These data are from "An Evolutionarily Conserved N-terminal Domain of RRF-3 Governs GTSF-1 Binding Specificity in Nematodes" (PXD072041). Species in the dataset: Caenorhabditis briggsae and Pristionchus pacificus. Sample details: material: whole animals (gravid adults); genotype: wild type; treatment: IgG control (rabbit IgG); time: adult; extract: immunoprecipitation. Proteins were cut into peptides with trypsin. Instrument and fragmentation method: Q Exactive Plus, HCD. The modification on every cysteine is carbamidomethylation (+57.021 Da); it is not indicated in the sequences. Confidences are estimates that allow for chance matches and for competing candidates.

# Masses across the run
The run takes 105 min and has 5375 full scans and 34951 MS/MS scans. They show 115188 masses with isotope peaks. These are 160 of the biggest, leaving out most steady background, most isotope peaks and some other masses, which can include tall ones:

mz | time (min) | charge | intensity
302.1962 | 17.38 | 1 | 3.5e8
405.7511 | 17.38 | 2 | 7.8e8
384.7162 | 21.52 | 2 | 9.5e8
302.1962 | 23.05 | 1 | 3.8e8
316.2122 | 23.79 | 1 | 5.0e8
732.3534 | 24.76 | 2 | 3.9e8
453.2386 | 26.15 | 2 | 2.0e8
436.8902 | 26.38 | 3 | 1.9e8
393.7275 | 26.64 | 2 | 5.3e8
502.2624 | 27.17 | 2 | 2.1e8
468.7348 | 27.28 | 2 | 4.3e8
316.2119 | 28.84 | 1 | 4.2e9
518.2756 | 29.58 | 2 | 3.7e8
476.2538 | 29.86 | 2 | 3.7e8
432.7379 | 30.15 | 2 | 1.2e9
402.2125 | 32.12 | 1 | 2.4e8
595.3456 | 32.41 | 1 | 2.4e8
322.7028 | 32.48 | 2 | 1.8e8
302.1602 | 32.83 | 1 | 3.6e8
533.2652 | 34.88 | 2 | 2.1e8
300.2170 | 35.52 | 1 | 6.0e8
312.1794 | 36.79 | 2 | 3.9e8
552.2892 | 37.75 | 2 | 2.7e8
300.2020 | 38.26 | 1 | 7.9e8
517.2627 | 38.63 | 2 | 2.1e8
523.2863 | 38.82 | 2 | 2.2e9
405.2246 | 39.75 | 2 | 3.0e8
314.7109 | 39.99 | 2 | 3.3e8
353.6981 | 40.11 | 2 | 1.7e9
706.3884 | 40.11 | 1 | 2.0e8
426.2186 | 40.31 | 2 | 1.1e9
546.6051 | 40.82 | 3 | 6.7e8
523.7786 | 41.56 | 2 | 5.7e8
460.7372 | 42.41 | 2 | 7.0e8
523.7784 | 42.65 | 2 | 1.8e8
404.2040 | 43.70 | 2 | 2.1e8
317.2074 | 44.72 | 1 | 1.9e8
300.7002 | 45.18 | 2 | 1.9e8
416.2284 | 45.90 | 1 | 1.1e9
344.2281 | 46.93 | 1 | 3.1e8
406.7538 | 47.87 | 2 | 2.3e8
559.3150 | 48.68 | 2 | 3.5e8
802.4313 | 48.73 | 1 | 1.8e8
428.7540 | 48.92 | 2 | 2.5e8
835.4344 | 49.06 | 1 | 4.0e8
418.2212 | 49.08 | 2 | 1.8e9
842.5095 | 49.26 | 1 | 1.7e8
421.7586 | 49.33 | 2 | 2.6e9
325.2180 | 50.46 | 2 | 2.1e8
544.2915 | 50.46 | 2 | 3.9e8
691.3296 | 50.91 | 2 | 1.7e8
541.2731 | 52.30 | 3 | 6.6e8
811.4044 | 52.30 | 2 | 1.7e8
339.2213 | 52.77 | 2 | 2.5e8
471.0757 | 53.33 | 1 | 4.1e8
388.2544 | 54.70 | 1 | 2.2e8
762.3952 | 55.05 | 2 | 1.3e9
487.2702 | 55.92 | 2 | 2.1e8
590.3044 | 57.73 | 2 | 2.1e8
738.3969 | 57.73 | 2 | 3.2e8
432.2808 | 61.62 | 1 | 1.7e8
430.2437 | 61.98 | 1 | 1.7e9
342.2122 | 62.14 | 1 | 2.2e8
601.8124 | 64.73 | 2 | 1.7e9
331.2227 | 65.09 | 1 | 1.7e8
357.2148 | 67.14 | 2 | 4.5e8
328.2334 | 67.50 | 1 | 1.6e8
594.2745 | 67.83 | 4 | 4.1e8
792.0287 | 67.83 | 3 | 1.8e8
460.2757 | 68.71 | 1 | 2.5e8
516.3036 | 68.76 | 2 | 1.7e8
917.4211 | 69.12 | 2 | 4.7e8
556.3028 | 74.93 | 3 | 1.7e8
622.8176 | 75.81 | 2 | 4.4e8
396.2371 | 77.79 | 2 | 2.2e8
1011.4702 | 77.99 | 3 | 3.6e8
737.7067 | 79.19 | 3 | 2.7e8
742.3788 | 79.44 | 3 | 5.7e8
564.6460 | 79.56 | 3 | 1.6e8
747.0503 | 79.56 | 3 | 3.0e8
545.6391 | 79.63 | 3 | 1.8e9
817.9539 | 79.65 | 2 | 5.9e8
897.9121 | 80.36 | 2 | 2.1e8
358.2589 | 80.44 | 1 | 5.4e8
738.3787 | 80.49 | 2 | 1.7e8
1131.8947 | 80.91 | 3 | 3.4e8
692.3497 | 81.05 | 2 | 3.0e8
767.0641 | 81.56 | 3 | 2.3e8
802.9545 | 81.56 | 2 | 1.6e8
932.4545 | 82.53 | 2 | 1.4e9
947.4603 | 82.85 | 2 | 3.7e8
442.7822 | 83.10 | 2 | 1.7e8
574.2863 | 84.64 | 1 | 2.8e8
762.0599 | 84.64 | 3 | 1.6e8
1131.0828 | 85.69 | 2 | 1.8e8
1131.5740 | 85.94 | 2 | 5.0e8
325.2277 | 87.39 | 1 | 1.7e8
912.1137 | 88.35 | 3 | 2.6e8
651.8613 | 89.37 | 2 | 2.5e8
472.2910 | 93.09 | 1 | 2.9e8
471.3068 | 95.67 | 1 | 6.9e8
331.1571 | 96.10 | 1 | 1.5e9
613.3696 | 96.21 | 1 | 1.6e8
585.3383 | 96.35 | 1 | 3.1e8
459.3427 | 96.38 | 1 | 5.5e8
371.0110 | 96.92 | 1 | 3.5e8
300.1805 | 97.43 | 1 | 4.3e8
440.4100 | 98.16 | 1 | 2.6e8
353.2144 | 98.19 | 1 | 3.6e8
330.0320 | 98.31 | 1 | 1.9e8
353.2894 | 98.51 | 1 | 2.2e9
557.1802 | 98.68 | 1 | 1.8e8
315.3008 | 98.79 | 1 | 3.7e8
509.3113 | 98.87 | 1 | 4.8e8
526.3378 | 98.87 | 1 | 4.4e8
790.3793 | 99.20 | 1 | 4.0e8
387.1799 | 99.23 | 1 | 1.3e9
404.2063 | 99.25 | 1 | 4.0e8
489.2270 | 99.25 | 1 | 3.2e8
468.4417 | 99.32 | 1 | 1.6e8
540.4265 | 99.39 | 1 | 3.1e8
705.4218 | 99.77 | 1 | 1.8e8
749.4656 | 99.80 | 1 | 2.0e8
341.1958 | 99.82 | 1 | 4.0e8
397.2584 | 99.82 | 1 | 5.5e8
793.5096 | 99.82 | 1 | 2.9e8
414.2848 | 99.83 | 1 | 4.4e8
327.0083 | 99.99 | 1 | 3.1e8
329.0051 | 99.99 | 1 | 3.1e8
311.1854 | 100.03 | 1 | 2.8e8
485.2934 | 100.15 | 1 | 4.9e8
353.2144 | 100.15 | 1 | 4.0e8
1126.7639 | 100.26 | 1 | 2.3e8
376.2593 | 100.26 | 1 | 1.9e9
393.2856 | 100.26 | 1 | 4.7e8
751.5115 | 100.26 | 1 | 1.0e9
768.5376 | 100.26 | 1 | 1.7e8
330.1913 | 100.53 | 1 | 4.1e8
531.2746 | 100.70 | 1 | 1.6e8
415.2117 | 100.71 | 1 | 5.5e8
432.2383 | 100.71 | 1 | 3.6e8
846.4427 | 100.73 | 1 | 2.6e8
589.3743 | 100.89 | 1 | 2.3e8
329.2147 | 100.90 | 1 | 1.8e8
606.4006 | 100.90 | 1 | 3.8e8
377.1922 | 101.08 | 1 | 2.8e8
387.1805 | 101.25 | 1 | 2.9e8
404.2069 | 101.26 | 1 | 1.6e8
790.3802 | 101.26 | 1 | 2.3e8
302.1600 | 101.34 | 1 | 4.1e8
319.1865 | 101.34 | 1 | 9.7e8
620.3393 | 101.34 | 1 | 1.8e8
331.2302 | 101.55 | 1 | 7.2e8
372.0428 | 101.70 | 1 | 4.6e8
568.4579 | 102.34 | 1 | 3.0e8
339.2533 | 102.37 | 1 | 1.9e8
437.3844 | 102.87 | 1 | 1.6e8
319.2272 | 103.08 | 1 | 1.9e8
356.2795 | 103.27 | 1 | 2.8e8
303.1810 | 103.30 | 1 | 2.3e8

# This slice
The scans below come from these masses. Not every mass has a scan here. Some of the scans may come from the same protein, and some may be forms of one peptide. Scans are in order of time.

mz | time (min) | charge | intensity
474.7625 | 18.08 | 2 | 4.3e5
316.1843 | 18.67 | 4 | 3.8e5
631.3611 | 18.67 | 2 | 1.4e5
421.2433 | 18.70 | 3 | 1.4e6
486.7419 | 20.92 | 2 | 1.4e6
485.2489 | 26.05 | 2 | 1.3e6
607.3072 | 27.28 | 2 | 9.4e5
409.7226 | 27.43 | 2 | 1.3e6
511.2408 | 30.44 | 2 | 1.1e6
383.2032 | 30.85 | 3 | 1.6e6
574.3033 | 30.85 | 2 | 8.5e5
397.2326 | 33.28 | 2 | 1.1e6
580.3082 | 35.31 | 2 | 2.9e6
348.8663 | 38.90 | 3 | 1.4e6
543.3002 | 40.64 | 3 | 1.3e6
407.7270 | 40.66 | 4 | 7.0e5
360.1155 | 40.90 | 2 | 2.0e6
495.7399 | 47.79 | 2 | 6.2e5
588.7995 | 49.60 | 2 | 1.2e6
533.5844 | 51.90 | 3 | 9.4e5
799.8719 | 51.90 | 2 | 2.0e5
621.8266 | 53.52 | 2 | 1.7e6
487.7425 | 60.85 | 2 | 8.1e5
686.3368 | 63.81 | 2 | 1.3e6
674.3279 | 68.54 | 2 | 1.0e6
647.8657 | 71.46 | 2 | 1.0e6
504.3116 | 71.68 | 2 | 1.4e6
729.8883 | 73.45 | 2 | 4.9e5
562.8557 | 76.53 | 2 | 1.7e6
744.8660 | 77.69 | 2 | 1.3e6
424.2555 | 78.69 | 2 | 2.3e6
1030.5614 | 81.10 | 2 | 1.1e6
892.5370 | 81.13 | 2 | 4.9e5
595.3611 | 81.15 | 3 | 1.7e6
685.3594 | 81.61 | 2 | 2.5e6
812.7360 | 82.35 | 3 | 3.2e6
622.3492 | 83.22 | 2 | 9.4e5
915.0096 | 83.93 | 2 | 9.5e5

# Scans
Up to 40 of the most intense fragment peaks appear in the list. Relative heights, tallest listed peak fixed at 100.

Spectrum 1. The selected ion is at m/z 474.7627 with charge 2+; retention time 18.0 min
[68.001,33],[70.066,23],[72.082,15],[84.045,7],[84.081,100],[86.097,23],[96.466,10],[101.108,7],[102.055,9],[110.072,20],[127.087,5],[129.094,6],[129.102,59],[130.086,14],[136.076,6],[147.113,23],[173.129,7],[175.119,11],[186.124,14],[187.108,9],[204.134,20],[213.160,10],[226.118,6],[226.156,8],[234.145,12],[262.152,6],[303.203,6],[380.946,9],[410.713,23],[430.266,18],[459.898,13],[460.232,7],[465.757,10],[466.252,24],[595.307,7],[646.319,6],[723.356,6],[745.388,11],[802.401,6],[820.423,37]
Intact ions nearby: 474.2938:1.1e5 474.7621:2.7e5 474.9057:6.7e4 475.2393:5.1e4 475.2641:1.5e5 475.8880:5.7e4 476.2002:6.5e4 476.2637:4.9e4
First choice: KPQYEVGK
Match confidence: very high
Protein: Pat-2 (WBGene00109467, A0A2A6BBB1, Pristionchus pacificus)
Peak labels: 84.081: imm K-NH3, 129.102: y1-H2O, 820.423: y7, 466.252: parent-NH3^2, 70.066: imm P, 147.113: y1, 410.713: y7^2, 204.134: y2, 72.082: imm V, 186.124: y2-H2O, 130.086: y1-NH3, 745.388: b6, 465.757: parent-H2O^2, 187.108: y2-NH3, 102.055: imm E, 226.156: b2, 595.307: y5, 84.045: imm E-H2O, 101.108: a1, 303.203: y3, 802.401: b7, 226.118: int. PQ, 646.319: b5, 136.076: imm Y

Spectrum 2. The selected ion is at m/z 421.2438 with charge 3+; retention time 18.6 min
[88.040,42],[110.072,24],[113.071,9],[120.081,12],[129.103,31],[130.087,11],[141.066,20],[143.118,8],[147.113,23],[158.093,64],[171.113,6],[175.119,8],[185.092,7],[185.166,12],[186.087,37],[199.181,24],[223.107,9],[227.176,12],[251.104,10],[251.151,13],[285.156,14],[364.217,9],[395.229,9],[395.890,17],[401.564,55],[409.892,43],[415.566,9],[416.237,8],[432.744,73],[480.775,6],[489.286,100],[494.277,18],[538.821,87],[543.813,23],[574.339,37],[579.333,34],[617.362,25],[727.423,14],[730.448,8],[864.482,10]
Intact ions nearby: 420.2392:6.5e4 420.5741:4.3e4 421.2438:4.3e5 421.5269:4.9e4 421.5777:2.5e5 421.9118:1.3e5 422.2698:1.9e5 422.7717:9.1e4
First choice: NAVIHNRPNVK
Match confidence: very high
Protein: Pat-2 (WBGene00109467, A0A2A6BBB1, Pristionchus pacificus)
Peak labels: 489.286: y8^2, 538.821: y9^2, 432.744: y7^2, 158.093: a2, 574.339: y10^2, 186.087: b2, 129.103: y1-H2O, 110.072: imm H, 147.113: y1, 727.423: y6, 285.156: b3, 251.151: int. IH, 130.087: y1-NH3, 864.482: y7, 415.566: parent-NH3^3, 364.217: y6^2, 143.118: int. AV-CO, 480.775: y8-NH3^2, 171.113: int. AV

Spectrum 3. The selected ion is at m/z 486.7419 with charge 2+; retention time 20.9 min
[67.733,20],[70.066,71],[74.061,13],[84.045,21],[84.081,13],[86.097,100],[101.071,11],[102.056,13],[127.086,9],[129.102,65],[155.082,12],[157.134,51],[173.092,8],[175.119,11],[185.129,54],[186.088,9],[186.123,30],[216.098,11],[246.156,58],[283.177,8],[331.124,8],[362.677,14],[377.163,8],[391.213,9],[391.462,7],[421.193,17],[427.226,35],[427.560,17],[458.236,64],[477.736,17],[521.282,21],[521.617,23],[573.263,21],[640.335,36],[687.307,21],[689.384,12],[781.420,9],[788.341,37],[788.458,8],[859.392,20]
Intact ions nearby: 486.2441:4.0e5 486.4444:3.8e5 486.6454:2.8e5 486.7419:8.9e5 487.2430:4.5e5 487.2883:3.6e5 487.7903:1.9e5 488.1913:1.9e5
First choice: LATNDPDAR
Match confidence: very high
Protein: Pat-2 (WBGene00109467, A0A2A6BBB1, Pristionchus pacificus)
Peak labels: 86.097: imm L/I, 70.066: imm P, 458.236: y4, 246.156: y2, 185.129: b2, 157.134: a2, 573.263: y5, 687.307: y6, 859.392: y8, 421.193: y8-H2O^2, 477.736: parent-H2O^2, 74.061: imm T, 155.082: int. AT-H2O, 216.098: int. TN, 175.119: y1, 331.124: int. TND, 173.092: int. AT

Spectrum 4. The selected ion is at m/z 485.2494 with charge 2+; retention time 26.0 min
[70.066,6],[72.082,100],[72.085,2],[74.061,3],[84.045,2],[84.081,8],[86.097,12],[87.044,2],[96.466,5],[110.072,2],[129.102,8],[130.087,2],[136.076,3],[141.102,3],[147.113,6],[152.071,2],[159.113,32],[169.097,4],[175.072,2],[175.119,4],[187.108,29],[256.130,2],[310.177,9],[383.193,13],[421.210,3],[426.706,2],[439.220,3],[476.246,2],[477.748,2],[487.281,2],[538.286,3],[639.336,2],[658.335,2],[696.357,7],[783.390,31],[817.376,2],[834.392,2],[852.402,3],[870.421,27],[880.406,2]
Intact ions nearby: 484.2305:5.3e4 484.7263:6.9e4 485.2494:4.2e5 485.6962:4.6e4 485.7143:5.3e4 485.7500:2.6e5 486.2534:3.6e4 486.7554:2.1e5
First choice: VSSGTVEYK
Match confidence: very high
Protein: Pat-2 (WBGene00109467, A0A2A6BBB1, Pristionchus pacificus)
Peak labels: 72.082: imm V, 159.113: a2, 783.390: y7, 187.108: b2, 870.421: y8, 383.193: y7-H2O^2, 310.177: y2, 84.081: imm K-NH3, 129.102: y1-H2O, 696.357: y6, 147.113: y1, 169.097: b2-H2O, 74.061: imm T, 852.402: y8-H2O, 439.220: y3, 136.076: imm Y, 538.286: y4, 421.210: y3-H2O, 84.045: imm E-H2O, 175.072: int. SS, 256.130: b3-H2O, 639.336: y5, 130.087: y1-NH3, 426.706: y8-H2O^2, 476.246: parent-H2O^2

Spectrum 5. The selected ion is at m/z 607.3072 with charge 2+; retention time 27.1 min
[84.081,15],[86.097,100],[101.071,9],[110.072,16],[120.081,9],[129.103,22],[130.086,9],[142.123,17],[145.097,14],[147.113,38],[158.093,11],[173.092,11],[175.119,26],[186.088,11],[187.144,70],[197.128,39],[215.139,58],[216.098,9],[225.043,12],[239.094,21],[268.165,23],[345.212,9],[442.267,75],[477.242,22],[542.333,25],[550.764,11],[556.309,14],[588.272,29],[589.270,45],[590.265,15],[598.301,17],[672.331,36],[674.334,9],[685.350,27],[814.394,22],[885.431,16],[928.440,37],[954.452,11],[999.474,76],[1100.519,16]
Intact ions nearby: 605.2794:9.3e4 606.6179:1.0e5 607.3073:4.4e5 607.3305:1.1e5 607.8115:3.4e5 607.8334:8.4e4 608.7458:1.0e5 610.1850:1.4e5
First choice: LTANEENPPTK
Match confidence: very high
Protein: Pat-2 (WBGene00109467, A0A2A6BBB1, Pristionchus pacificus)
Peak labels: 86.097: imm L/I, 999.474: y9, 442.267: y4, 187.144: a2, 215.139: b2, 197.128: b2-H2O, 147.113: y1, 928.440: y8, 685.350: y6, 268.165: b3-H2O, 129.103: y1-H2O, 814.394: y7, 598.301: parent-H2O^2, 1100.519: y10, 84.081: imm K-NH3, 556.309: y5, 145.097: int. TA-CO, 186.088: int. AN, 173.092: int. TA, 550.764: y10^2, 158.093: int. AN-CO, 130.086: y1-NH3, 345.212: y3

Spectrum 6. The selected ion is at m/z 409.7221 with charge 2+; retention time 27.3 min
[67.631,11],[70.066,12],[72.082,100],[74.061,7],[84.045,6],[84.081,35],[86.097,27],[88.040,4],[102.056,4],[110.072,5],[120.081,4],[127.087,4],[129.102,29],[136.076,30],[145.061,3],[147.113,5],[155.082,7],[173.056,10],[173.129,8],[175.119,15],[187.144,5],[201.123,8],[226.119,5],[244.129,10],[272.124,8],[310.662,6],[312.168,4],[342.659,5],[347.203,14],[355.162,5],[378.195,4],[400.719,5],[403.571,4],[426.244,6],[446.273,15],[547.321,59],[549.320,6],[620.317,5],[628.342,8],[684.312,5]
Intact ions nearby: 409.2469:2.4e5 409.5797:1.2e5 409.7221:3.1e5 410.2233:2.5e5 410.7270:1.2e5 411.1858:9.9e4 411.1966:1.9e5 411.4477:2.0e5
First choice: DGVTVTAR
Match confidence: very high
Protein: leucine--tRNA ligase (WBGene00272260, A0A2A6CIL5, Pristionchus pacificus)
Peak labels: 72.082: imm V, 547.321: y5, 175.119: y1, 446.273: y4, 347.203: y3, 173.056: b2, 244.129: a3, 173.129: int. VT-CO, 201.123: int. VT, 272.124: b3, 74.061: imm T, 400.719: parent-H2O^2, 355.162: b4-H2O, 88.040: a1, 145.061: a2

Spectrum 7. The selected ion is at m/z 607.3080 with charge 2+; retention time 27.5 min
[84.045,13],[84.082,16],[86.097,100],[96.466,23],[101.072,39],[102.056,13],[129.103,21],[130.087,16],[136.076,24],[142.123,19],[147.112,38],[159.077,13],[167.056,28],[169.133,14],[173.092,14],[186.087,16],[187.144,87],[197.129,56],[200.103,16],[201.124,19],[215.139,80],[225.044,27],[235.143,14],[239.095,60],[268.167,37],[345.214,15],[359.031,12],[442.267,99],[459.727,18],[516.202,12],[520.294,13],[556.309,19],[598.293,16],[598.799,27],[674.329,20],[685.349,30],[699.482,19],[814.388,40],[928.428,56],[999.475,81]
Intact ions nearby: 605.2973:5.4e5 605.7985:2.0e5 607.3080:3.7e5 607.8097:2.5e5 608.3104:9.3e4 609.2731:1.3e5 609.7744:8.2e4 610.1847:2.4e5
The same precursor as scan 5 and at about the same time. The peaks in common include that scan's y1, y3, y4, y5, y6, y7, y8 and y9.
First choice: LTANEENPPTK
Match confidence: very high
Protein: Pat-2 (WBGene00109467, A0A2A6BBB1, Pristionchus pacificus)
Peak labels: 86.097: imm L/I, 442.267: y4, 187.144: a2, 999.475: y9, 215.139: b2, 928.428: y8, 197.129: b2-H2O, 814.388: y7, 147.112: y1, 268.167: b3-H2O, 685.349: y6, 598.799: parent-NH3^2, 129.103: y1-H2O, 556.309: y5, 84.082: imm K-NH3, 130.087: y1-NH3, 186.087: int. AN, 598.293: parent-H2O^2, 345.214: y3, 173.092: int. TA, 84.045: imm E-H2O, 102.056: imm E

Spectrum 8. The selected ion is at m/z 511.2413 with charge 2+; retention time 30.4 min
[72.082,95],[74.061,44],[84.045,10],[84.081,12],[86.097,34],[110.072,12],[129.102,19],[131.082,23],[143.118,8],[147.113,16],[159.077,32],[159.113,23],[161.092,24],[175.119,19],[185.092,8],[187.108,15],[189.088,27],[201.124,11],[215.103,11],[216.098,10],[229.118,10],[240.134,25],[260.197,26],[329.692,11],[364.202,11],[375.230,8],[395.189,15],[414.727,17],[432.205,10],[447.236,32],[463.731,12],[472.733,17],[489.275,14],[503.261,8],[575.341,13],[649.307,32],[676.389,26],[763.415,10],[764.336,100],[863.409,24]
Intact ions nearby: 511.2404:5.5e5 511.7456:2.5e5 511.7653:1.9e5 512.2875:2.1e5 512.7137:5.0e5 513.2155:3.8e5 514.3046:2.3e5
First choice: ASVDCNSLR
Match confidence: very high
Protein: Pat-2 (WBGene00109467, A0A2A6BBB1, Pristionchus pacificus)
Peak labels: 764.336: y6, 72.082: imm V, 86.097: imm L/I, 159.077: b2, 649.307: y5, 240.134: b3-H2O, 863.409: y7, 159.113: int. SV-CO, 131.082: a2, 175.119: y1, 187.108: int. SV, 489.275: y4, 201.124: int. SL, 215.103: int. VD, 432.205: y7^2, 375.230: y3

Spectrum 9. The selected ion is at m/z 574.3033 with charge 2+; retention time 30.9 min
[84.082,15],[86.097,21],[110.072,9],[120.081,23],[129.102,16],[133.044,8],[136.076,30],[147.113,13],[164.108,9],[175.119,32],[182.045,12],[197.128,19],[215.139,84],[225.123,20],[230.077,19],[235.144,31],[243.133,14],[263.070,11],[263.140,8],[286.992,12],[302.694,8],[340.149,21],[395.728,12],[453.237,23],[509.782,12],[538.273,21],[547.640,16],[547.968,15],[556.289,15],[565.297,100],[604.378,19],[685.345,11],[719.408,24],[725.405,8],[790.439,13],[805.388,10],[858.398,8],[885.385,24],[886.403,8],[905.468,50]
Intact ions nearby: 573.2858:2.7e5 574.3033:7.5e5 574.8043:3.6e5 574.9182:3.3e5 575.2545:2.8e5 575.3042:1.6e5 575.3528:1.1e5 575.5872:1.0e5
First choice: EIDADSTIKR
Match confidence: high
Protein: Pat-2 (WBGene00109467, A0A2A6BBB1, Pristionchus pacificus)
Peak labels: 565.297: parent-H2O^2, 215.139: a2, 905.468: y8, 175.119: y1, 719.408: y6, 453.237: y8^2, 86.097: imm L/I, 340.149: b3-H2O, 225.123: b2-H2O, 604.378: y5, 84.082: imm K-NH3, 243.133: b2, 790.439: y7, 395.728: y7^2, 509.782: y9^2, 302.694: y5^2

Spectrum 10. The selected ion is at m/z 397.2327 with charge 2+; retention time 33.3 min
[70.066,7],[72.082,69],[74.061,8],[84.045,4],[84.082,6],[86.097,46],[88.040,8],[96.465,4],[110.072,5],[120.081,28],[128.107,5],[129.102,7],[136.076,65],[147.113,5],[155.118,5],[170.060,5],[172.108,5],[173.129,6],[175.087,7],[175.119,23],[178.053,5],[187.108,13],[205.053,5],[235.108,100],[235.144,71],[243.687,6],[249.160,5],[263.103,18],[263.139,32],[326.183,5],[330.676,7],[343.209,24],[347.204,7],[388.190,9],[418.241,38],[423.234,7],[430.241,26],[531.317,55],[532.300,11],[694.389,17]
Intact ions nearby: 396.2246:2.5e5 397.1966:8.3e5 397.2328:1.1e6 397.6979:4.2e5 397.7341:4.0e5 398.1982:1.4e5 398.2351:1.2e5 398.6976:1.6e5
First choice: VYIATAR
Match confidence: very high
Protein: leucine--tRNA ligase (WBGene00272260, A0A2A6CIL5, Pristionchus pacificus)
Peak labels: 235.144: a2, 72.082: imm V, 136.076: imm Y, 86.097: imm L/I, 418.241: y4, 263.139: b2, 175.119: y1, 694.389: y6, 74.061: imm T, 347.204: y3

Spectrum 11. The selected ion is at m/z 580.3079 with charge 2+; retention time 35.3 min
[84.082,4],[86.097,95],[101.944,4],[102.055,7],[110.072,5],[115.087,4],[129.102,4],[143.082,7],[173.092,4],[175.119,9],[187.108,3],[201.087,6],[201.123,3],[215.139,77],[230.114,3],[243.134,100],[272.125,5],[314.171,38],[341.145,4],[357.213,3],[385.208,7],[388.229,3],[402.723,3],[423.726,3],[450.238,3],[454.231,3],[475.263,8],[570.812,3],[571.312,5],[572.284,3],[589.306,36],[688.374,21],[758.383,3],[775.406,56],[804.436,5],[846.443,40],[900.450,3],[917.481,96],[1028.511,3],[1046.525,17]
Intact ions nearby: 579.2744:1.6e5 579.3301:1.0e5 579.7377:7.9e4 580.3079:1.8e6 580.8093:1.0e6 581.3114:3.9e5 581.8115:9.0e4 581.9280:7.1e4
First choice: IEAASVNSNVR
Match confidence: very high
Protein: Pat-2 (WBGene00109467, A0A2A6BBB1, Pristionchus pacificus)
Peak labels: 243.134: b2, 917.481: y9, 86.097: imm L/I, 215.139: a2, 775.406: y7, 846.443: y8, 314.171: b3, 589.306: y5, 688.374: y6, 1046.525: y10, 175.119: y1, 475.263: y4, 143.082: int. AA, 102.055: imm E, 385.208: b4, 201.087: int. EA, 272.125: int. EAA, 571.312: b6, 115.087: int. AA-CO, 173.092: int. EA-CO, 357.213: a4, 900.450: y9-NH3, 1028.511: y10-H2O, 230.114: int. AAS, 572.284: y5-NH3, 187.108: int. SV, 450.238: y9-H2O^2, 454.231: b5-H2O, 388.229: y3, 758.383: y7-NH3, 423.726: y8^2

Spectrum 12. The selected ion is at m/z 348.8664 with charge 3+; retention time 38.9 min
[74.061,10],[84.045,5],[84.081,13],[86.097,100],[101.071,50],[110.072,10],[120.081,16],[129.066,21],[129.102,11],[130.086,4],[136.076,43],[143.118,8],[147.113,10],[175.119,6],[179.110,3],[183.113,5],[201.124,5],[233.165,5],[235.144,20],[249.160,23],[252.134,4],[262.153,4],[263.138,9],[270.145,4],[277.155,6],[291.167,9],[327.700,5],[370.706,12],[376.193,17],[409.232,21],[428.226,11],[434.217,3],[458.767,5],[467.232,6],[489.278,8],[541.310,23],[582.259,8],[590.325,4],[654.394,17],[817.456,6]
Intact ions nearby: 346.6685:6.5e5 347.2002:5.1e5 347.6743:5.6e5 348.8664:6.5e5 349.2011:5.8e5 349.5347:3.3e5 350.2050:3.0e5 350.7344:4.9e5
First choice: GAVYILHGSK
Match confidence: very high
Protein: Pat-2 (WBGene00109467, A0A2A6BBB1, Pristionchus pacificus)
Peak labels: 86.097: imm L/I, 101.071: a2, 136.076: imm Y, 541.310: y5, 249.160: int. YI-CO, 129.066: b2, 409.232: y7^2, 235.144: int. VY-CO, 654.394: y6, 84.081: imm K-NH3, 428.226: y4, 129.102: y1-H2O, 110.072: imm H, 74.061: y1^2, 147.113: y1, 263.138: int. VY, 291.167: y3, 817.456: y7, 277.155: int. YI, 458.767: y8^2, 327.700: y6^2, 130.086: y1-NH3, 262.153: y5-H2O^2

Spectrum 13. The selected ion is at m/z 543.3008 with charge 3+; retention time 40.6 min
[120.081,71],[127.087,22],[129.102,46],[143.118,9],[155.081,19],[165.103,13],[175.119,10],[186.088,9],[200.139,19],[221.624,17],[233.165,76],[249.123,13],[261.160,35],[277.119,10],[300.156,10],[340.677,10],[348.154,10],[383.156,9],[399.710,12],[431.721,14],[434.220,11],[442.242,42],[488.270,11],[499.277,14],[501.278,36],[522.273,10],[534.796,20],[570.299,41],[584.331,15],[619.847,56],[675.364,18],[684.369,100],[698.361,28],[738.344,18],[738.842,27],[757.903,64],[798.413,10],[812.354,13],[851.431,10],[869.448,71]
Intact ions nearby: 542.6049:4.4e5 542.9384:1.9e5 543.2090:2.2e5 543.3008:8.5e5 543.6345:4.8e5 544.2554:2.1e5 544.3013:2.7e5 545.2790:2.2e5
First choice: IFEAVAKPEENRPK
Match confidence: very high
Protein: leucine--tRNA ligase (WBGene00272260, A0A2A6CIL5, Pristionchus pacificus)
Peak labels: 684.369: y12^2, 233.165: a2, 869.448: y7, 120.081: imm F, 757.903: y13^2, 619.847: y11^2, 129.102: y1-H2O, 261.160: b2, 534.796: y9^2, 200.139: int. AK, 675.364: y12-H2O^2, 584.331: y10^2, 499.277: y8^2, 249.123: int. FE-CO, 300.156: int. EAV, 348.154: int. FEA, 277.119: int. FE, 851.431: y7-H2O

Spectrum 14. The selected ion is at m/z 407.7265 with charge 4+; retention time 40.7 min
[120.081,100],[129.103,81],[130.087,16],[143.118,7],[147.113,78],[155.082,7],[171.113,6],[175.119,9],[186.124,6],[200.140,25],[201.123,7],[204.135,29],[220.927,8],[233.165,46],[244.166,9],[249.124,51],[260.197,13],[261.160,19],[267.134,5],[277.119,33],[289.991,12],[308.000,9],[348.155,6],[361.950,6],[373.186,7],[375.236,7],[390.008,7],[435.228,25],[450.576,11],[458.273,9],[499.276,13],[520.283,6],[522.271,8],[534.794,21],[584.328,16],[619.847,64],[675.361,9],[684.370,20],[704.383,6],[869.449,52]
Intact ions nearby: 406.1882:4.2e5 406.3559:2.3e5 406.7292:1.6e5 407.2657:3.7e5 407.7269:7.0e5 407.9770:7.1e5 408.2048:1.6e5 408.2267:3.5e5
Same neutral mass as scan 13, at another charge and at about the same time. Shared peaks include that scan's b2, y7, y8^2, y9^2, y10^2, y11^2 and y12^2.
First choice: IFEAVAKPEENRPK
Match confidence: very high
Protein: leucine--tRNA ligase (WBGene00272260, A0A2A6CIL5, Pristionchus pacificus)
Peak labels: 120.081: imm F, 129.103: y1-H2O, 147.113: y1, 619.847: y11^2, 869.449: y7, 249.124: int. FE-CO, 233.165: a2, 277.119: int. FE, 435.228: y7^2, 200.140: int. AK, 534.794: y9^2, 684.370: y12^2, 261.160: b2, 130.087: y1-NH3, 584.328: y10^2, 499.276: y8^2, 244.166: y2, 675.361: y12-H2O^2, 143.118: int. AV-CO, 171.113: int. AV, 348.155: int. FEA

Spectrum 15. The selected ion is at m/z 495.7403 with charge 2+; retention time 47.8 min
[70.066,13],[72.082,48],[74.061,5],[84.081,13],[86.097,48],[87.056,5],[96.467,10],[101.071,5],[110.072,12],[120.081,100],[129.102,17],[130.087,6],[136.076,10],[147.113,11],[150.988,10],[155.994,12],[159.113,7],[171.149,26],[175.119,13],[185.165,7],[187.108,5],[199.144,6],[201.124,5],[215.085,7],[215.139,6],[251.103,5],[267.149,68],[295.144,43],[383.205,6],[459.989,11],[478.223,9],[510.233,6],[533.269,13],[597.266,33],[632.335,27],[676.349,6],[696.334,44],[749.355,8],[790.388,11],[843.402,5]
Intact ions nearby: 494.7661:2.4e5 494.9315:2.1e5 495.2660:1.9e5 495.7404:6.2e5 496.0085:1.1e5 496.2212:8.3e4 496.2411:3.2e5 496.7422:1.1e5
First choice: FFVSSTM[Oxidation]R
Match confidence: very high
Protein: Pat-2 (WBGene00109467, A0A2A6BBB1, Pristionchus pacificus)
Peak labels: 120.081: imm F, 267.149: a2, 72.082: imm V, 696.334: y6, 295.144: b2, 597.266: y5, 632.335: y6-CH4SO, 533.269: y5-CH4SO, 175.119: y1, 159.113: int. VS-CO, 510.233: y4, 187.108: int. VS, 843.402: y7, 74.061: imm T

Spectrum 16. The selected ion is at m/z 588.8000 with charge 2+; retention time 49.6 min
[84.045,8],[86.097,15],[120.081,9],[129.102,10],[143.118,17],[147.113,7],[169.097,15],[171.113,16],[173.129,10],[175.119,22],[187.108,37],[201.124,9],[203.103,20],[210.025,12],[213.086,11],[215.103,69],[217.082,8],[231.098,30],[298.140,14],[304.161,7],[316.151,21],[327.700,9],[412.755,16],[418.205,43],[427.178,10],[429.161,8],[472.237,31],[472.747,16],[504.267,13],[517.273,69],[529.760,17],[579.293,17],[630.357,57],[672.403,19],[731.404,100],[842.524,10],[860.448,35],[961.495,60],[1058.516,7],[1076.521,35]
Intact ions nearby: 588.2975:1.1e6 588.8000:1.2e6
First choice: VDTETLVNER via the M+1 peak
Match confidence: very high
Protein: Pat-2 (WBGene00109467, A0A2A6BBB1, Pristionchus pacificus)
Peak labels: 731.404: y6, 215.103: b2, 517.273: y4, 961.495: y8, 630.357: y5, 418.205: y3, 187.108: a2, 860.448: y7, 1076.521: y9, 231.098: int. TE, 175.119: y1, 316.151: b3, 203.103: int. TE-CO, 529.760: y9-H2O^2, 579.293: parent-H2O^2, 86.097: imm L/I, 298.140: b3-H2O, 213.086: int. TE-H2O, 427.178: b4-H2O, 217.082: int. DT, 84.045: imm E-H2O, 1058.516: y9-H2O, 304.161: y2

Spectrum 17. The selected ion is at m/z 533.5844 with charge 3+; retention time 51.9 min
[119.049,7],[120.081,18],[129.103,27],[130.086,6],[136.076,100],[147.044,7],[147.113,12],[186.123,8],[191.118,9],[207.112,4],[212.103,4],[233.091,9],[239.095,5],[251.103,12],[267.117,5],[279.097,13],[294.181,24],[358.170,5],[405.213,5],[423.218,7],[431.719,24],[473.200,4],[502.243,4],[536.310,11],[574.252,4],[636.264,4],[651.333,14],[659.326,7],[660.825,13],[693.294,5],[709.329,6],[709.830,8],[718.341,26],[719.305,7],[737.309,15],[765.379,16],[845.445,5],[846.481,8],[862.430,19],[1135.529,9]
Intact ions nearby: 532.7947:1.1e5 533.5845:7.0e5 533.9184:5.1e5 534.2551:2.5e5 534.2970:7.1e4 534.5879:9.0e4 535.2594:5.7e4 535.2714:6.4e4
First choice: YDGKGDTPNDLEFK
Match confidence: very high
Protein: Pat-2 (WBGene00109467, A0A2A6BBB1, Pristionchus pacificus)
Peak labels: 136.076: imm Y, 129.103: y1-H2O, 718.341: y13^2, 294.181: y2, 431.719: y7^2, 862.430: y7, 120.081: imm F, 765.379: y6, 737.309: b7, 651.333: y5, 660.825: y12^2, 279.097: b2, 147.113: y1, 251.103: a2, 536.310: y4, 1135.529: y10, 709.830: y13-NH3^2, 186.123: int. GK, 719.305: b7-H2O, 709.329: y13-H2O^2, 130.086: y1-NH3, 358.170: int. DGKG, 405.213: y3-H2O, 636.264: b6, 212.103: int. PN

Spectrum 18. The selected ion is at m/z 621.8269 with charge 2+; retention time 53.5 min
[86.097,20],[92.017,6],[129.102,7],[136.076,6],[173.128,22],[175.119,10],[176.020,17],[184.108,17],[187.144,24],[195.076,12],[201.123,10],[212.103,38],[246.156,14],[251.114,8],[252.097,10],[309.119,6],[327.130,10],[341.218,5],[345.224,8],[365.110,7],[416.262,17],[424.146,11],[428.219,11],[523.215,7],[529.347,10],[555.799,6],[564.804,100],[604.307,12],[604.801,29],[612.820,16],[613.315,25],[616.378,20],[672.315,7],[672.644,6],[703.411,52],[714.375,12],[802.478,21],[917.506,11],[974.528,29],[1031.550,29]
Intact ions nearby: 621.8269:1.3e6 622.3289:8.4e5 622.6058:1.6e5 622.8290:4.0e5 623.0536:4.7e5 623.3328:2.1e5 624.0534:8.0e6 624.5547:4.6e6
First choice: NPGGDVSSLAVAR
Match confidence: very high
Protein: Pat-2 (WBGene00109467, A0A2A6BBB1, Pristionchus pacificus)
Peak labels: 564.804: y12^2, 703.411: y7, 212.103: b2, 1031.550: y11, 974.528: y10, 613.315: parent-NH3^2, 173.128: int. SL-CO, 802.478: y8, 86.097: imm L/I, 616.378: y6, 416.262: y4, 184.108: a2, 612.820: parent-H2O^2, 246.156: y2, 195.076: b2-NH3, 424.146: b5-NH3, 917.506: y9, 327.130: int. PGGD, 201.123: int. SL, 175.119: y1, 529.347: y5, 252.097: b3-NH3, 345.224: y3, 251.114: b3-H2O, 523.215: b6-NH3, 309.119: b4-NH3, 555.799: y12-H2O^2

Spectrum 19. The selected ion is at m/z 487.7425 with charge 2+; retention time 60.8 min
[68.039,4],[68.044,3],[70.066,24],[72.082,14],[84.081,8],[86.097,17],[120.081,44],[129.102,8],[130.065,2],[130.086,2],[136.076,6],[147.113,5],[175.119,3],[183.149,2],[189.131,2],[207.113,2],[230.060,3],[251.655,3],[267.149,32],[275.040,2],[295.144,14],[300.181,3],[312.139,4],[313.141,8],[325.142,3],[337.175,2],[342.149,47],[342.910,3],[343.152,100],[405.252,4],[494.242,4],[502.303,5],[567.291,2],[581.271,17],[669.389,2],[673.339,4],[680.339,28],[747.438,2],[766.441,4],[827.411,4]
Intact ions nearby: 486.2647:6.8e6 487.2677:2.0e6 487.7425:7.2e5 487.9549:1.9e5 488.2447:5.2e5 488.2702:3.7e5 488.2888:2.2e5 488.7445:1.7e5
Relative to scan 15, the neutral mass is about 16.00 Da lighter. The peaks in common include that scan's b2 and y1. Moved by the same mass: that scan's y4 to 494.242, y5 to 581.271, y6 to 680.339, y7 to 827.411.
First choice: FFVSSTMR
Match confidence: very high
Protein: Pat-2 (WBGene00109467, A0A2A6BBB1, Pristionchus pacificus)
Peak labels: 120.081: imm F, 267.149: a2, 680.339: y6, 581.271: y5, 295.144: b2, 72.082: imm V, 827.411: y7, 494.242: y4, 175.119: y1

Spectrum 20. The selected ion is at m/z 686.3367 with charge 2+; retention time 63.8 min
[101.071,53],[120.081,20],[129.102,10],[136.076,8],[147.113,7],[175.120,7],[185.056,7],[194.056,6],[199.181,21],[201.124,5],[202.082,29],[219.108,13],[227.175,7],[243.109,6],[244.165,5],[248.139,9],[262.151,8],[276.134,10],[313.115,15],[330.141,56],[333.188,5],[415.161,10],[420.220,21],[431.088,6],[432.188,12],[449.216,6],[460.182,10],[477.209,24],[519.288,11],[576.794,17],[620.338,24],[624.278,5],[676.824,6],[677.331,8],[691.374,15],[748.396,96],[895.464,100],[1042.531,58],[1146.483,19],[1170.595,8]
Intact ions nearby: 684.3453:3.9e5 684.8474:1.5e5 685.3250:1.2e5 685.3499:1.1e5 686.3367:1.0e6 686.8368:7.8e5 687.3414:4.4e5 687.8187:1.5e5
First choice: SNQFFGATVSASR
Match confidence: very high
Protein: Pat-2 (WBGene00109467, A0A2A6BBB1, Pristionchus pacificus)
Peak labels: 895.464: y9, 748.396: y8, 1042.531: y10, 330.141: b3, 101.071: imm Q, 202.082: b2, 477.209: b4, 620.338: y6, 420.220: y4, 120.081: imm F, 576.794: y11-H2O^2, 691.374: y7, 313.115: b3-NH3, 519.288: y5, 276.134: int. QF, 460.182: b4-NH3, 248.139: int. QF-CO, 262.151: y2, 1170.595: y11, 677.331: parent-H2O^2, 175.120: y1, 185.056: b2-NH3, 243.109: int. NQ, 449.216: a4, 333.188: y3, 624.278: b5, 201.124: int. TV

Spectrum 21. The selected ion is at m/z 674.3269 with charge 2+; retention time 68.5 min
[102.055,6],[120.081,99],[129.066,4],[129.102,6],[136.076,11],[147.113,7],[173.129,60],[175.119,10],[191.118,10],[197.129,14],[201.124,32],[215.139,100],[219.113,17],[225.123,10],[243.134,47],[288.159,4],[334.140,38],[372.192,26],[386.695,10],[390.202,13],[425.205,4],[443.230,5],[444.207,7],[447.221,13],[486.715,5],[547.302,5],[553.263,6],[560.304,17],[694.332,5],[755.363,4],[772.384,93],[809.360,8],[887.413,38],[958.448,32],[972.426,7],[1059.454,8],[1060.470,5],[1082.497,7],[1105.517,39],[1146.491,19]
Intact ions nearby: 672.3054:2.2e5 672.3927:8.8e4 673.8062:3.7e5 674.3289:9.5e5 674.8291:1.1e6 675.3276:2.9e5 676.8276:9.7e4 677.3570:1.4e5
First choice: EIFADPDLGNEK
Match confidence: very high
Protein: Pat-2 (WBGene00109467, A0A2A6BBB1, Pristionchus pacificus)
Peak labels: 215.139: a2, 120.081: imm F, 772.384: y7, 243.134: b2, 1105.517: y10, 334.140: int. FAD, 887.413: y8, 958.448: b9, 372.192: b3-H2O, 560.304: y5, 219.113: int. FA, 390.202: b3, 447.221: y4, 386.695: y7^2, 191.118: int. FA-CO, 225.123: b2-H2O, 444.207: y8^2, 147.113: y1, 102.055: a1, 553.263: y10^2, 129.102: y1-H2O, 443.230: b4-H2O, 755.363: y7-NH3

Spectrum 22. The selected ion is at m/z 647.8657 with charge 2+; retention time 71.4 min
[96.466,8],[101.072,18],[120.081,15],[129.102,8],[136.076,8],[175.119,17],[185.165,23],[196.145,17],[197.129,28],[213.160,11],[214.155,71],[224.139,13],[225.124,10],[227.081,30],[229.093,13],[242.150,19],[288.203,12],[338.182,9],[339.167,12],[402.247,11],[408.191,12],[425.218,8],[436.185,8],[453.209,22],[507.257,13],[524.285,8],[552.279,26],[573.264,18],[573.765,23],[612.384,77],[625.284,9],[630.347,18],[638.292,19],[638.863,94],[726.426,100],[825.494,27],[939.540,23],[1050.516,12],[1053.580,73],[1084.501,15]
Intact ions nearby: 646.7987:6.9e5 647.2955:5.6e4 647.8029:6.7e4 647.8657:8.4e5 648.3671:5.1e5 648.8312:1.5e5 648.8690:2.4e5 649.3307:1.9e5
First choice: QINNVNPLNLR
Match confidence: very high
Protein: Pat-2 (WBGene00109467, A0A2A6BBB1, Pristionchus pacificus)
Peak labels: 726.426: y6, 638.863: parent-H2O^2, 612.384: y5, 1053.580: y9, 214.155: a2, 825.494: y7, 552.279: b5-NH3, 939.540: y8, 453.209: b4-NH3, 242.150: b2, 101.072: a1, 175.119: y1, 229.093: int. NN, 224.139: b2-H2O, 288.203: y2, 339.167: b3-NH3, 402.247: y3, 225.124: b2-NH3, 338.182: b3-H2O, 425.218: int. NVNP

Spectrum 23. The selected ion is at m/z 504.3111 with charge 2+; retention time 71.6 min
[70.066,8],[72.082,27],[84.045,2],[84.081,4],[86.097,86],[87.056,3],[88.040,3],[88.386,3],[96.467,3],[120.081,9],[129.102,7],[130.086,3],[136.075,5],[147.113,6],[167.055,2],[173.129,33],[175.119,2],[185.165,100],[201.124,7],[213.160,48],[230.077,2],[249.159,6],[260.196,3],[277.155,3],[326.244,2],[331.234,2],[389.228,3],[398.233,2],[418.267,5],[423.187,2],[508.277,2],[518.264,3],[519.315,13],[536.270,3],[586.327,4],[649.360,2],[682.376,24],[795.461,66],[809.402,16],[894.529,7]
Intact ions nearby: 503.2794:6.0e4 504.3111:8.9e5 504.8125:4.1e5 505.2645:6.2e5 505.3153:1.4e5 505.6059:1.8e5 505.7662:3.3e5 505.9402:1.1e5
First choice: LVLYTSALK
Match confidence: very high
Protein: Pat-2 (WBGene00109467, A0A2A6BBB1, Pristionchus pacificus)
Peak labels: 185.165: a2, 86.097: imm L/I, 795.461: y7, 213.160: b2, 72.082: imm V, 682.376: y6, 519.315: y5, 201.124: y4-NH3^2, 894.529: y8, 129.102: y1-H2O, 249.159: int. LY-CO, 147.113: y1, 418.267: y4, 136.075: imm Y, 84.081: imm K-NH3, 260.196: y2, 277.155: int. LY, 130.086: y1-NH3, 389.228: y7-H2O^2, 326.244: b3, 398.233: y7^2, 331.234: y3, 423.187: int. YTSA

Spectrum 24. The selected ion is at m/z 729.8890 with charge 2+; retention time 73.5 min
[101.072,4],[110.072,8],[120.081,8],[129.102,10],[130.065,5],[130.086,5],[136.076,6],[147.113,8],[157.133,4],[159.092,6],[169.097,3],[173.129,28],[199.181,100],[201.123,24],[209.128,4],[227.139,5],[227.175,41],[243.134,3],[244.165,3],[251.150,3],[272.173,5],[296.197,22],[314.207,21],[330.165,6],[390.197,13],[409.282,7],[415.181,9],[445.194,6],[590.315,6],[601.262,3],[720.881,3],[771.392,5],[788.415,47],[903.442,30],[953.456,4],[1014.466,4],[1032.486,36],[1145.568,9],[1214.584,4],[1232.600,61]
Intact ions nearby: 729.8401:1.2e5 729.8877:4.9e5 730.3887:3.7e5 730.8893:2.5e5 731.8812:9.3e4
First choice: LISIEDPTSINEK
Match confidence: very high
Protein: leucine--tRNA ligase (WBGene00272260, A0A2A6CIL5, Pristionchus pacificus)
Peak labels: 199.181: a2, 1232.600: y11, 788.415: y7, 227.175: b2, 1032.486: y9, 903.442: y8, 173.129: int. IS-CO, 201.123: int. IS, 296.197: b3-H2O, 314.207: b3, 390.197: y3, 129.102: y1-H2O, 1145.568: y10, 147.113: y1, 409.282: b4-H2O, 330.165: int. SIE, 445.194: int. SIED, 590.315: y5, 130.086: y1-NH3, 771.392: y7-NH3, 1014.466: y9-H2O, 1214.584: y11-H2O, 720.881: parent-H2O^2, 243.134: int. IE

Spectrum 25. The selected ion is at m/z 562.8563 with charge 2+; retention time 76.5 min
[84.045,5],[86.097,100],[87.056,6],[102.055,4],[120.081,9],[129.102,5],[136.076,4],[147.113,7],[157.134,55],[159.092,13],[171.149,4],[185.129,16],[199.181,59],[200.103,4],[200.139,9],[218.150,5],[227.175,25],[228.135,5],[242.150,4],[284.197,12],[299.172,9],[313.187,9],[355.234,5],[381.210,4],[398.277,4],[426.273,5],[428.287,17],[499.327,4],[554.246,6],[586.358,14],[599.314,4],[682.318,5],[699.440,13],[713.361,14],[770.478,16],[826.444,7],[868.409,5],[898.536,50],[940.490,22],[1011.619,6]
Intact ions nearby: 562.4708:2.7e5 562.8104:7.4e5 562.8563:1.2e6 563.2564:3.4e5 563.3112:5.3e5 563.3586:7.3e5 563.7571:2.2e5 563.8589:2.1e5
First choice: ILGAALSAPLAK
Match confidence: very high
Protein: leucine--tRNA ligase (WBGene00272260, A0A2A6CIL5, Pristionchus pacificus)
Peak labels: 86.097: imm L/I, 199.181: a2, 157.134: int. AL-CO, 898.536: y10, 227.175: b2, 428.287: y4, 185.129: int. AL, 770.478: y8, 586.358: y6, 699.440: y7, 284.197: b3, 313.187: int. LGAA, 200.139: y2-H2O, 147.113: y1, 1011.619: y11, 129.102: y1-H2O, 426.273: b5, 218.150: y2, 355.234: b4, 499.327: y5, 398.277: a5, 200.103: int. GAA, 242.150: int. LGA

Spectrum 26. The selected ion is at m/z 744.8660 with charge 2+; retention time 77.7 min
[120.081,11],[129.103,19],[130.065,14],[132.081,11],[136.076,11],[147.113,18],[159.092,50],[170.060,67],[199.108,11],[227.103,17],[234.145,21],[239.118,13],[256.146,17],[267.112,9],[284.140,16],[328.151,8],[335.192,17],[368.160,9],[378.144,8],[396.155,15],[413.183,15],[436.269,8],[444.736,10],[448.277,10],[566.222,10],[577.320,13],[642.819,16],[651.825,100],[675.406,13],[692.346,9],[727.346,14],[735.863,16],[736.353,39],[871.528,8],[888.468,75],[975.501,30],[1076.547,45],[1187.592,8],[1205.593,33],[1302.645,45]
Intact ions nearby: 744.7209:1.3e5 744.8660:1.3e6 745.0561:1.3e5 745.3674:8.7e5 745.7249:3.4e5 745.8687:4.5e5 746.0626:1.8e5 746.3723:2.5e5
First choice: WPETSPVDELTSK
Match confidence: very high
Protein: leucine--tRNA ligase (WBGene00272260, A0A2A6CIL5, Pristionchus pacificus)
Peak labels: 651.825: y12^2, 888.468: y8, 159.092: imm W, 1302.645: y12, 1076.547: y10, 736.353: parent-NH3^2, 1205.593: y11, 975.501: y9, 234.145: y2, 129.103: y1-H2O, 147.113: y1, 256.146: a2, 335.192: y3, 227.103: int. PE, 735.863: parent-H2O^2, 642.819: y12-H2O^2, 284.140: b2, 413.183: b3, 577.320: y5, 199.108: int. PE-CO, 444.736: y8^2, 448.277: y4, 692.346: y6, 328.151: int. PET

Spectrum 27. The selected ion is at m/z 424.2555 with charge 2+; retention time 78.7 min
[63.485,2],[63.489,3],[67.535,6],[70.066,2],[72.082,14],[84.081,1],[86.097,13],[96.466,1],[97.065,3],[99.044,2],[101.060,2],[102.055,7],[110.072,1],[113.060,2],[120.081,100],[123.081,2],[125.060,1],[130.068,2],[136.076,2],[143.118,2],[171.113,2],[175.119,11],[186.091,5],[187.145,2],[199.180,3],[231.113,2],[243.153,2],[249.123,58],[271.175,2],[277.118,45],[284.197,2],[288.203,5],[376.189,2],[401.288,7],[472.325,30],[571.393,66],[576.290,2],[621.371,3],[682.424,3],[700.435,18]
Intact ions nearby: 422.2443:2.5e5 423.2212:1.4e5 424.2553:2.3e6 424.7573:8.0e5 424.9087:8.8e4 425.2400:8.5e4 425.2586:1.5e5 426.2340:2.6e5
First choice: FEVALLR
Match confidence: very high
Protein: leucine--tRNA ligase (WBGene00272260, A0A2A6CIL5, Pristionchus pacificus)
Peak labels: 120.081: imm F, 571.393: y5, 249.123: a2, 277.118: b2, 472.325: y4, 700.435: y6, 72.082: imm V, 86.097: imm L/I, 175.119: y1, 102.055: imm E, 401.288: y3, 288.203: y2, 682.424: y6-H2O, 271.175: y2-NH3, 376.189: b3, 284.197: int. VAL, 171.113: int. VA, 143.118: int. VA-CO

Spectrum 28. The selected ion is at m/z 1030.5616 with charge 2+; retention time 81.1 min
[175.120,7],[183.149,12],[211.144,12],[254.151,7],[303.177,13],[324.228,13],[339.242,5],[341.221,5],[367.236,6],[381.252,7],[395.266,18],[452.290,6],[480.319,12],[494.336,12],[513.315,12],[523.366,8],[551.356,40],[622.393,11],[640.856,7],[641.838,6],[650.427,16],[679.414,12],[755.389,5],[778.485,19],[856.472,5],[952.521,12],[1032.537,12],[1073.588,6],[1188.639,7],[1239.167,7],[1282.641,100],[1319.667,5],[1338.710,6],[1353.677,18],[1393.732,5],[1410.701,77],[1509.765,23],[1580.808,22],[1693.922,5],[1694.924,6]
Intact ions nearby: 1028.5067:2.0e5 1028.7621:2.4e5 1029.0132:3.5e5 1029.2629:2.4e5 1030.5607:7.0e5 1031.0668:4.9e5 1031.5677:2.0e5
First choice: GVPILAVGAPEAETQNPQLR
Match confidence: very high
Protein: Pat-2 (WBGene00109467, A0A2A6BBB1, Pristionchus pacificus)
Peak labels: 1282.641: y11, 1410.701: y13, 551.356: b6, 1509.765: y14, 1580.808: y15, 778.485: b9, 395.266: int. PILA, 1353.677: y12, 650.427: b7, 324.228: int. PIL, 494.336: int. PILAV, 480.319: b5, 952.521: y18^2, 183.149: int. PI-CO, 513.315: y4, 211.144: int. PI, 175.120: y1, 254.151: b3, 367.236: b4, 341.221: int. LAVG, 339.242: a4, 856.472: y7, 755.389: y14^2

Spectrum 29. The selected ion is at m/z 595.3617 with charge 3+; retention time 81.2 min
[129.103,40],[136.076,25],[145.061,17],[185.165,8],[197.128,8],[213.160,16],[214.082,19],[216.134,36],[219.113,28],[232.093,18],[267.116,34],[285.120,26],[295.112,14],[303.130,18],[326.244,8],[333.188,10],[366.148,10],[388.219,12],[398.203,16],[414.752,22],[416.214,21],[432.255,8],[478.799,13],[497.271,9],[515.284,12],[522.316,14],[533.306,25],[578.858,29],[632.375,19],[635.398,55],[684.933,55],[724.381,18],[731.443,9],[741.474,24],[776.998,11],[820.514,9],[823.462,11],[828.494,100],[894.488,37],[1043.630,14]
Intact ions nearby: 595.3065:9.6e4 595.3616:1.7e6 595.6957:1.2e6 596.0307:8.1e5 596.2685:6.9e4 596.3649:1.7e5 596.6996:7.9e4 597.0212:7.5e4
First choice: SGSALVLLSKPVVTVTGR
Match confidence: very high
Protein: Pat-2 (WBGene00109467, A0A2A6BBB1, Pristionchus pacificus)
Peak labels: 828.494: b9, 635.398: y12^2, 684.933: y13^2, 216.134: int. SK, 578.858: y11^2, 285.120: b4-H2O, 533.306: y5, 741.474: y14^2, 414.752: y8^2, 416.214: b5, 632.375: y6, 214.082: b3-H2O, 303.130: b4, 232.093: b3, 145.061: b2, 398.203: b5-H2O, 213.160: int. LV, 1043.630: y10, 522.316: y10^2, 478.799: b10^2, 515.284: b6, 388.219: a5, 776.998: y15^2, 333.188: y3, 497.271: b6-H2O, 820.514: y16^2, 731.443: y7, 197.128: int. PV, 432.255: y4, 326.244: int. LVL, 185.165: int. LV-CO

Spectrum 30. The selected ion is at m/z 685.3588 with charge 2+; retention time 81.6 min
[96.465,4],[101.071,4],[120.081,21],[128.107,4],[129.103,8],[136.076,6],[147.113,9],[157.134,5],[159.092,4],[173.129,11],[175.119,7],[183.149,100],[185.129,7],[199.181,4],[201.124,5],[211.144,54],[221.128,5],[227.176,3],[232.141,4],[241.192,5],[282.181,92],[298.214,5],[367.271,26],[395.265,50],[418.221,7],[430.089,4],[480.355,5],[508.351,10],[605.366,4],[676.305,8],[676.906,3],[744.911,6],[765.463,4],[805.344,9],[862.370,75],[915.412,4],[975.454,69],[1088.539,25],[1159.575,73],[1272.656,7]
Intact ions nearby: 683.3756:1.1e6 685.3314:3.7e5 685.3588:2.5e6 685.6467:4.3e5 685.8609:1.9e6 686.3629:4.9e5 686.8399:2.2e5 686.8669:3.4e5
First choice: PIAIIGEEEWGR
Match confidence: very high
Protein: Pat-2 (WBGene00109467, A0A2A6BBB1, Pristionchus pacificus)
Peak labels: 183.149: a2, 282.181: b3, 862.370: y7, 1159.575: y10, 975.454: y8, 211.144: b2, 395.265: b4, 367.271: a4, 1088.539: y9, 508.351: b5, 805.344: y6, 676.305: y5, 175.119: y1, 1272.656: y11, 185.129: int. IA, 418.221: y3, 298.214: int. IAI, 157.134: int. IA-CO, 480.355: a5, 159.092: imm W, 199.181: int. II-CO, 232.141: y2, 227.176: int. II

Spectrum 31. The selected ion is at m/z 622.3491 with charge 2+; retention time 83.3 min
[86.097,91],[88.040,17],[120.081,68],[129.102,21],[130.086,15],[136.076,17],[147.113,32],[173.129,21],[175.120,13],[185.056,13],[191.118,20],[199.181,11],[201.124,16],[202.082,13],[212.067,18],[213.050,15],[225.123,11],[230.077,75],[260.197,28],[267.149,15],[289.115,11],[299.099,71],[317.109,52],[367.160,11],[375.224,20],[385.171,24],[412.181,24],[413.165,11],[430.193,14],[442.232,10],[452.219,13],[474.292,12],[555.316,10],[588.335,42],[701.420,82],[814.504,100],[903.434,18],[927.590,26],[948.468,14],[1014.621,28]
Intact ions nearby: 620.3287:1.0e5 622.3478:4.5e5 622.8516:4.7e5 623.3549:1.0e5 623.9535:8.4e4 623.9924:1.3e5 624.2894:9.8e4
First choice: DNSLLLNVDIK
Match confidence: very high
Protein: Pat-2 (WBGene00109467, A0A2A6BBB1, Pristionchus pacificus)
Peak labels: 814.504: y7, 86.097: imm L/I, 701.420: y6, 230.077: b2, 299.099: b3-H2O, 317.109: b3, 588.335: y5, 147.113: y1, 260.197: y2, 1014.621: y9, 927.590: y8, 412.181: b4-H2O, 173.129: int. SL-CO, 129.102: y1-H2O, 375.224: y3, 212.067: b2-H2O, 88.040: a1, 201.124: int. SL, 213.050: b2-NH3, 130.086: y1-NH3, 430.193: b4, 202.082: a2, 474.292: y4, 289.115: a3, 413.165: b4-NH3, 442.232: int. LNVD

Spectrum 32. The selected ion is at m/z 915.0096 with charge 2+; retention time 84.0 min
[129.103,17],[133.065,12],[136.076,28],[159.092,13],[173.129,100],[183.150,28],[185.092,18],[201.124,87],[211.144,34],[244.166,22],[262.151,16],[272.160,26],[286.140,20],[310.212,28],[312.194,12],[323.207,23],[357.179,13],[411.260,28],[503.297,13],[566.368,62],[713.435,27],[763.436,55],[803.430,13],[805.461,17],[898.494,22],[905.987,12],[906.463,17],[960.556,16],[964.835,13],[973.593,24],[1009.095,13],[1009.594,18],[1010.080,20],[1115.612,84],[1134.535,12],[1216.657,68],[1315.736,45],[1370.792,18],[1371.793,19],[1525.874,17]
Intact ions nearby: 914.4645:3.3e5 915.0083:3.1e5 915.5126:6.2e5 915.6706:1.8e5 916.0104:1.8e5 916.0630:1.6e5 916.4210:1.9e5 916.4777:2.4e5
First choice: TTTPIVTPTEATIWVAK
Match confidence: high
Protein: leucine--tRNA ligase (WBGene00272260, A0A2A6CIL5, Pristionchus pacificus)
Peak labels: 201.124: y2-NH3, 1115.612: y10, 1216.657: y11, 763.436: y14^2, 1315.736: y12, 310.212: int. PIV, 411.260: int. TPIV, 286.140: b3-H2O, 185.092: b2-H2O, 129.103: y1-H2O, 1525.874: y14, 159.092: imm W, 503.297: y4, 312.194: int. TPI

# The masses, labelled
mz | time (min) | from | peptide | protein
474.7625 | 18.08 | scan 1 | KPQYEVGK | Pat-2 (A0A2A6BBB1)
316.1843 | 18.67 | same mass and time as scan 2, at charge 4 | NAVIHNRPNVK | Pat-2 (A0A2A6BBB1)
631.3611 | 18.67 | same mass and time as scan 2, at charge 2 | NAVIHNRPNVK | Pat-2 (A0A2A6BBB1)
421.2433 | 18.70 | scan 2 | NAVIHNRPNVK | Pat-2 (A0A2A6BBB1)
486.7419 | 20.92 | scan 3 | LATNDPDAR | Pat-2 (A0A2A6BBB1)
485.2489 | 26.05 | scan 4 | VSSGTVEYK | Pat-2 (A0A2A6BBB1)
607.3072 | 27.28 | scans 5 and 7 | LTANEENPPTK | Pat-2 (A0A2A6BBB1)
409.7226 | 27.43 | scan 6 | DGVTVTAR | leucine--tRNA ligase (A0A2A6CIL5)
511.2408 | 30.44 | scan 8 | ASVDCNSLR | Pat-2 (A0A2A6BBB1)
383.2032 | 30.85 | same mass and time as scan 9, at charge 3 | EIDADSTIKR | Pat-2 (A0A2A6BBB1)
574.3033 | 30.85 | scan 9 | EIDADSTIKR | Pat-2 (A0A2A6BBB1)
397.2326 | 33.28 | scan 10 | VYIATAR | leucine--tRNA ligase (A0A2A6CIL5)
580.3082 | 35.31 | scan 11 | IEAASVNSNVR | Pat-2 (A0A2A6BBB1)
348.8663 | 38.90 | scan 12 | GAVYILHGSK | Pat-2 (A0A2A6BBB1)
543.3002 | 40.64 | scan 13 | IFEAVAKPEENRPK | leucine--tRNA ligase (A0A2A6CIL5)
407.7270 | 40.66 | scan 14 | IFEAVAKPEENRPK | leucine--tRNA ligase (A0A2A6CIL5)
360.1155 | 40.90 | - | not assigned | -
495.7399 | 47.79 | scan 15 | FFVSSTM[Oxidation]R | Pat-2 (A0A2A6BBB1)
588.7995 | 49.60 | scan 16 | VDTETLVNER via the M+1 peak | Pat-2 (A0A2A6BBB1)
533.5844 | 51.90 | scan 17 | YDGKGDTPNDLEFK | Pat-2 (A0A2A6BBB1)
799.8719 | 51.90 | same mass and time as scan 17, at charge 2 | YDGKGDTPNDLEFK | Pat-2 (A0A2A6BBB1)
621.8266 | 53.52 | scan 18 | NPGGDVSSLAVAR | Pat-2 (A0A2A6BBB1)
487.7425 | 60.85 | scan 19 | FFVSSTMR | Pat-2 (A0A2A6BBB1)
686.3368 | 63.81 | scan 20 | SNQFFGATVSASR | Pat-2 (A0A2A6BBB1)
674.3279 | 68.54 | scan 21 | EIFADPDLGNEK | Pat-2 (A0A2A6BBB1)
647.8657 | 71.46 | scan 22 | QINNVNPLNLR | Pat-2 (A0A2A6BBB1)
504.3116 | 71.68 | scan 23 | LVLYTSALK | Pat-2 (A0A2A6BBB1)
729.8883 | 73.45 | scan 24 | LISIEDPTSINEK | leucine--tRNA ligase (A0A2A6CIL5)
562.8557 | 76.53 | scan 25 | ILGAALSAPLAK | leucine--tRNA ligase (A0A2A6CIL5)
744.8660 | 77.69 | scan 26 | WPETSPVDELTSK | leucine--tRNA ligase (A0A2A6CIL5)
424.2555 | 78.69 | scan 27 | FEVALLR | leucine--tRNA ligase (A0A2A6CIL5)
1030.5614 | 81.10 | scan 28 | GVPILAVGAPEAETQNPQLR | Pat-2 (A0A2A6BBB1)
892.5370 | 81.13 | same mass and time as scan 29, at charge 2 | SGSALVLLSKPVVTVTGR | Pat-2 (A0A2A6BBB1)
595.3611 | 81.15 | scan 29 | SGSALVLLSKPVVTVTGR | Pat-2 (A0A2A6BBB1)
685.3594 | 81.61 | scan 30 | PIAIIGEEEWGR | Pat-2 (A0A2A6BBB1)
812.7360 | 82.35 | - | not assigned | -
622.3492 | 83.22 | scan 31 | DNSLLLNVDIK | Pat-2 (A0A2A6BBB1)
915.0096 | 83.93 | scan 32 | TTTPIVTPTEATIWVAK | leucine--tRNA ligase (A0A2A6CIL5)

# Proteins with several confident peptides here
- Scans 1, 2, 3, 4, 5, 7, 8, 9, 11, 12, 15, 16, 17, 18, 19, 20, 21, 22, 23, 28, 29, 30 and 31: 21 peptides of Pat-2 (WBGene00109467, A0A2A6BBB1, Pristionchus pacificus). These scans cover residues 22-32, 45-64, 85-96, 110-122, 267-275, 332-339, 354-365, 397-406, 417-427, 454-471, 506-519, 539-548, 579-586, 662-672, 742-752, 874-884, 1017-1025, 1031-1039, 1064-1086 and 1161-1169 of its 1191 residues.
- Scans 6, 10, 13, 14, 24, 25, 26, 27 and 32: 8 peptides of leucine--tRNA ligase (WBGene00272260, A0A2A6CIL5, Pristionchus pacificus). These scans cover residues 67-80, 359-365, 411-422, 933-945, 971-987, 1159-1166, 1205-1211 and 1222-1234 of its 1270 residues.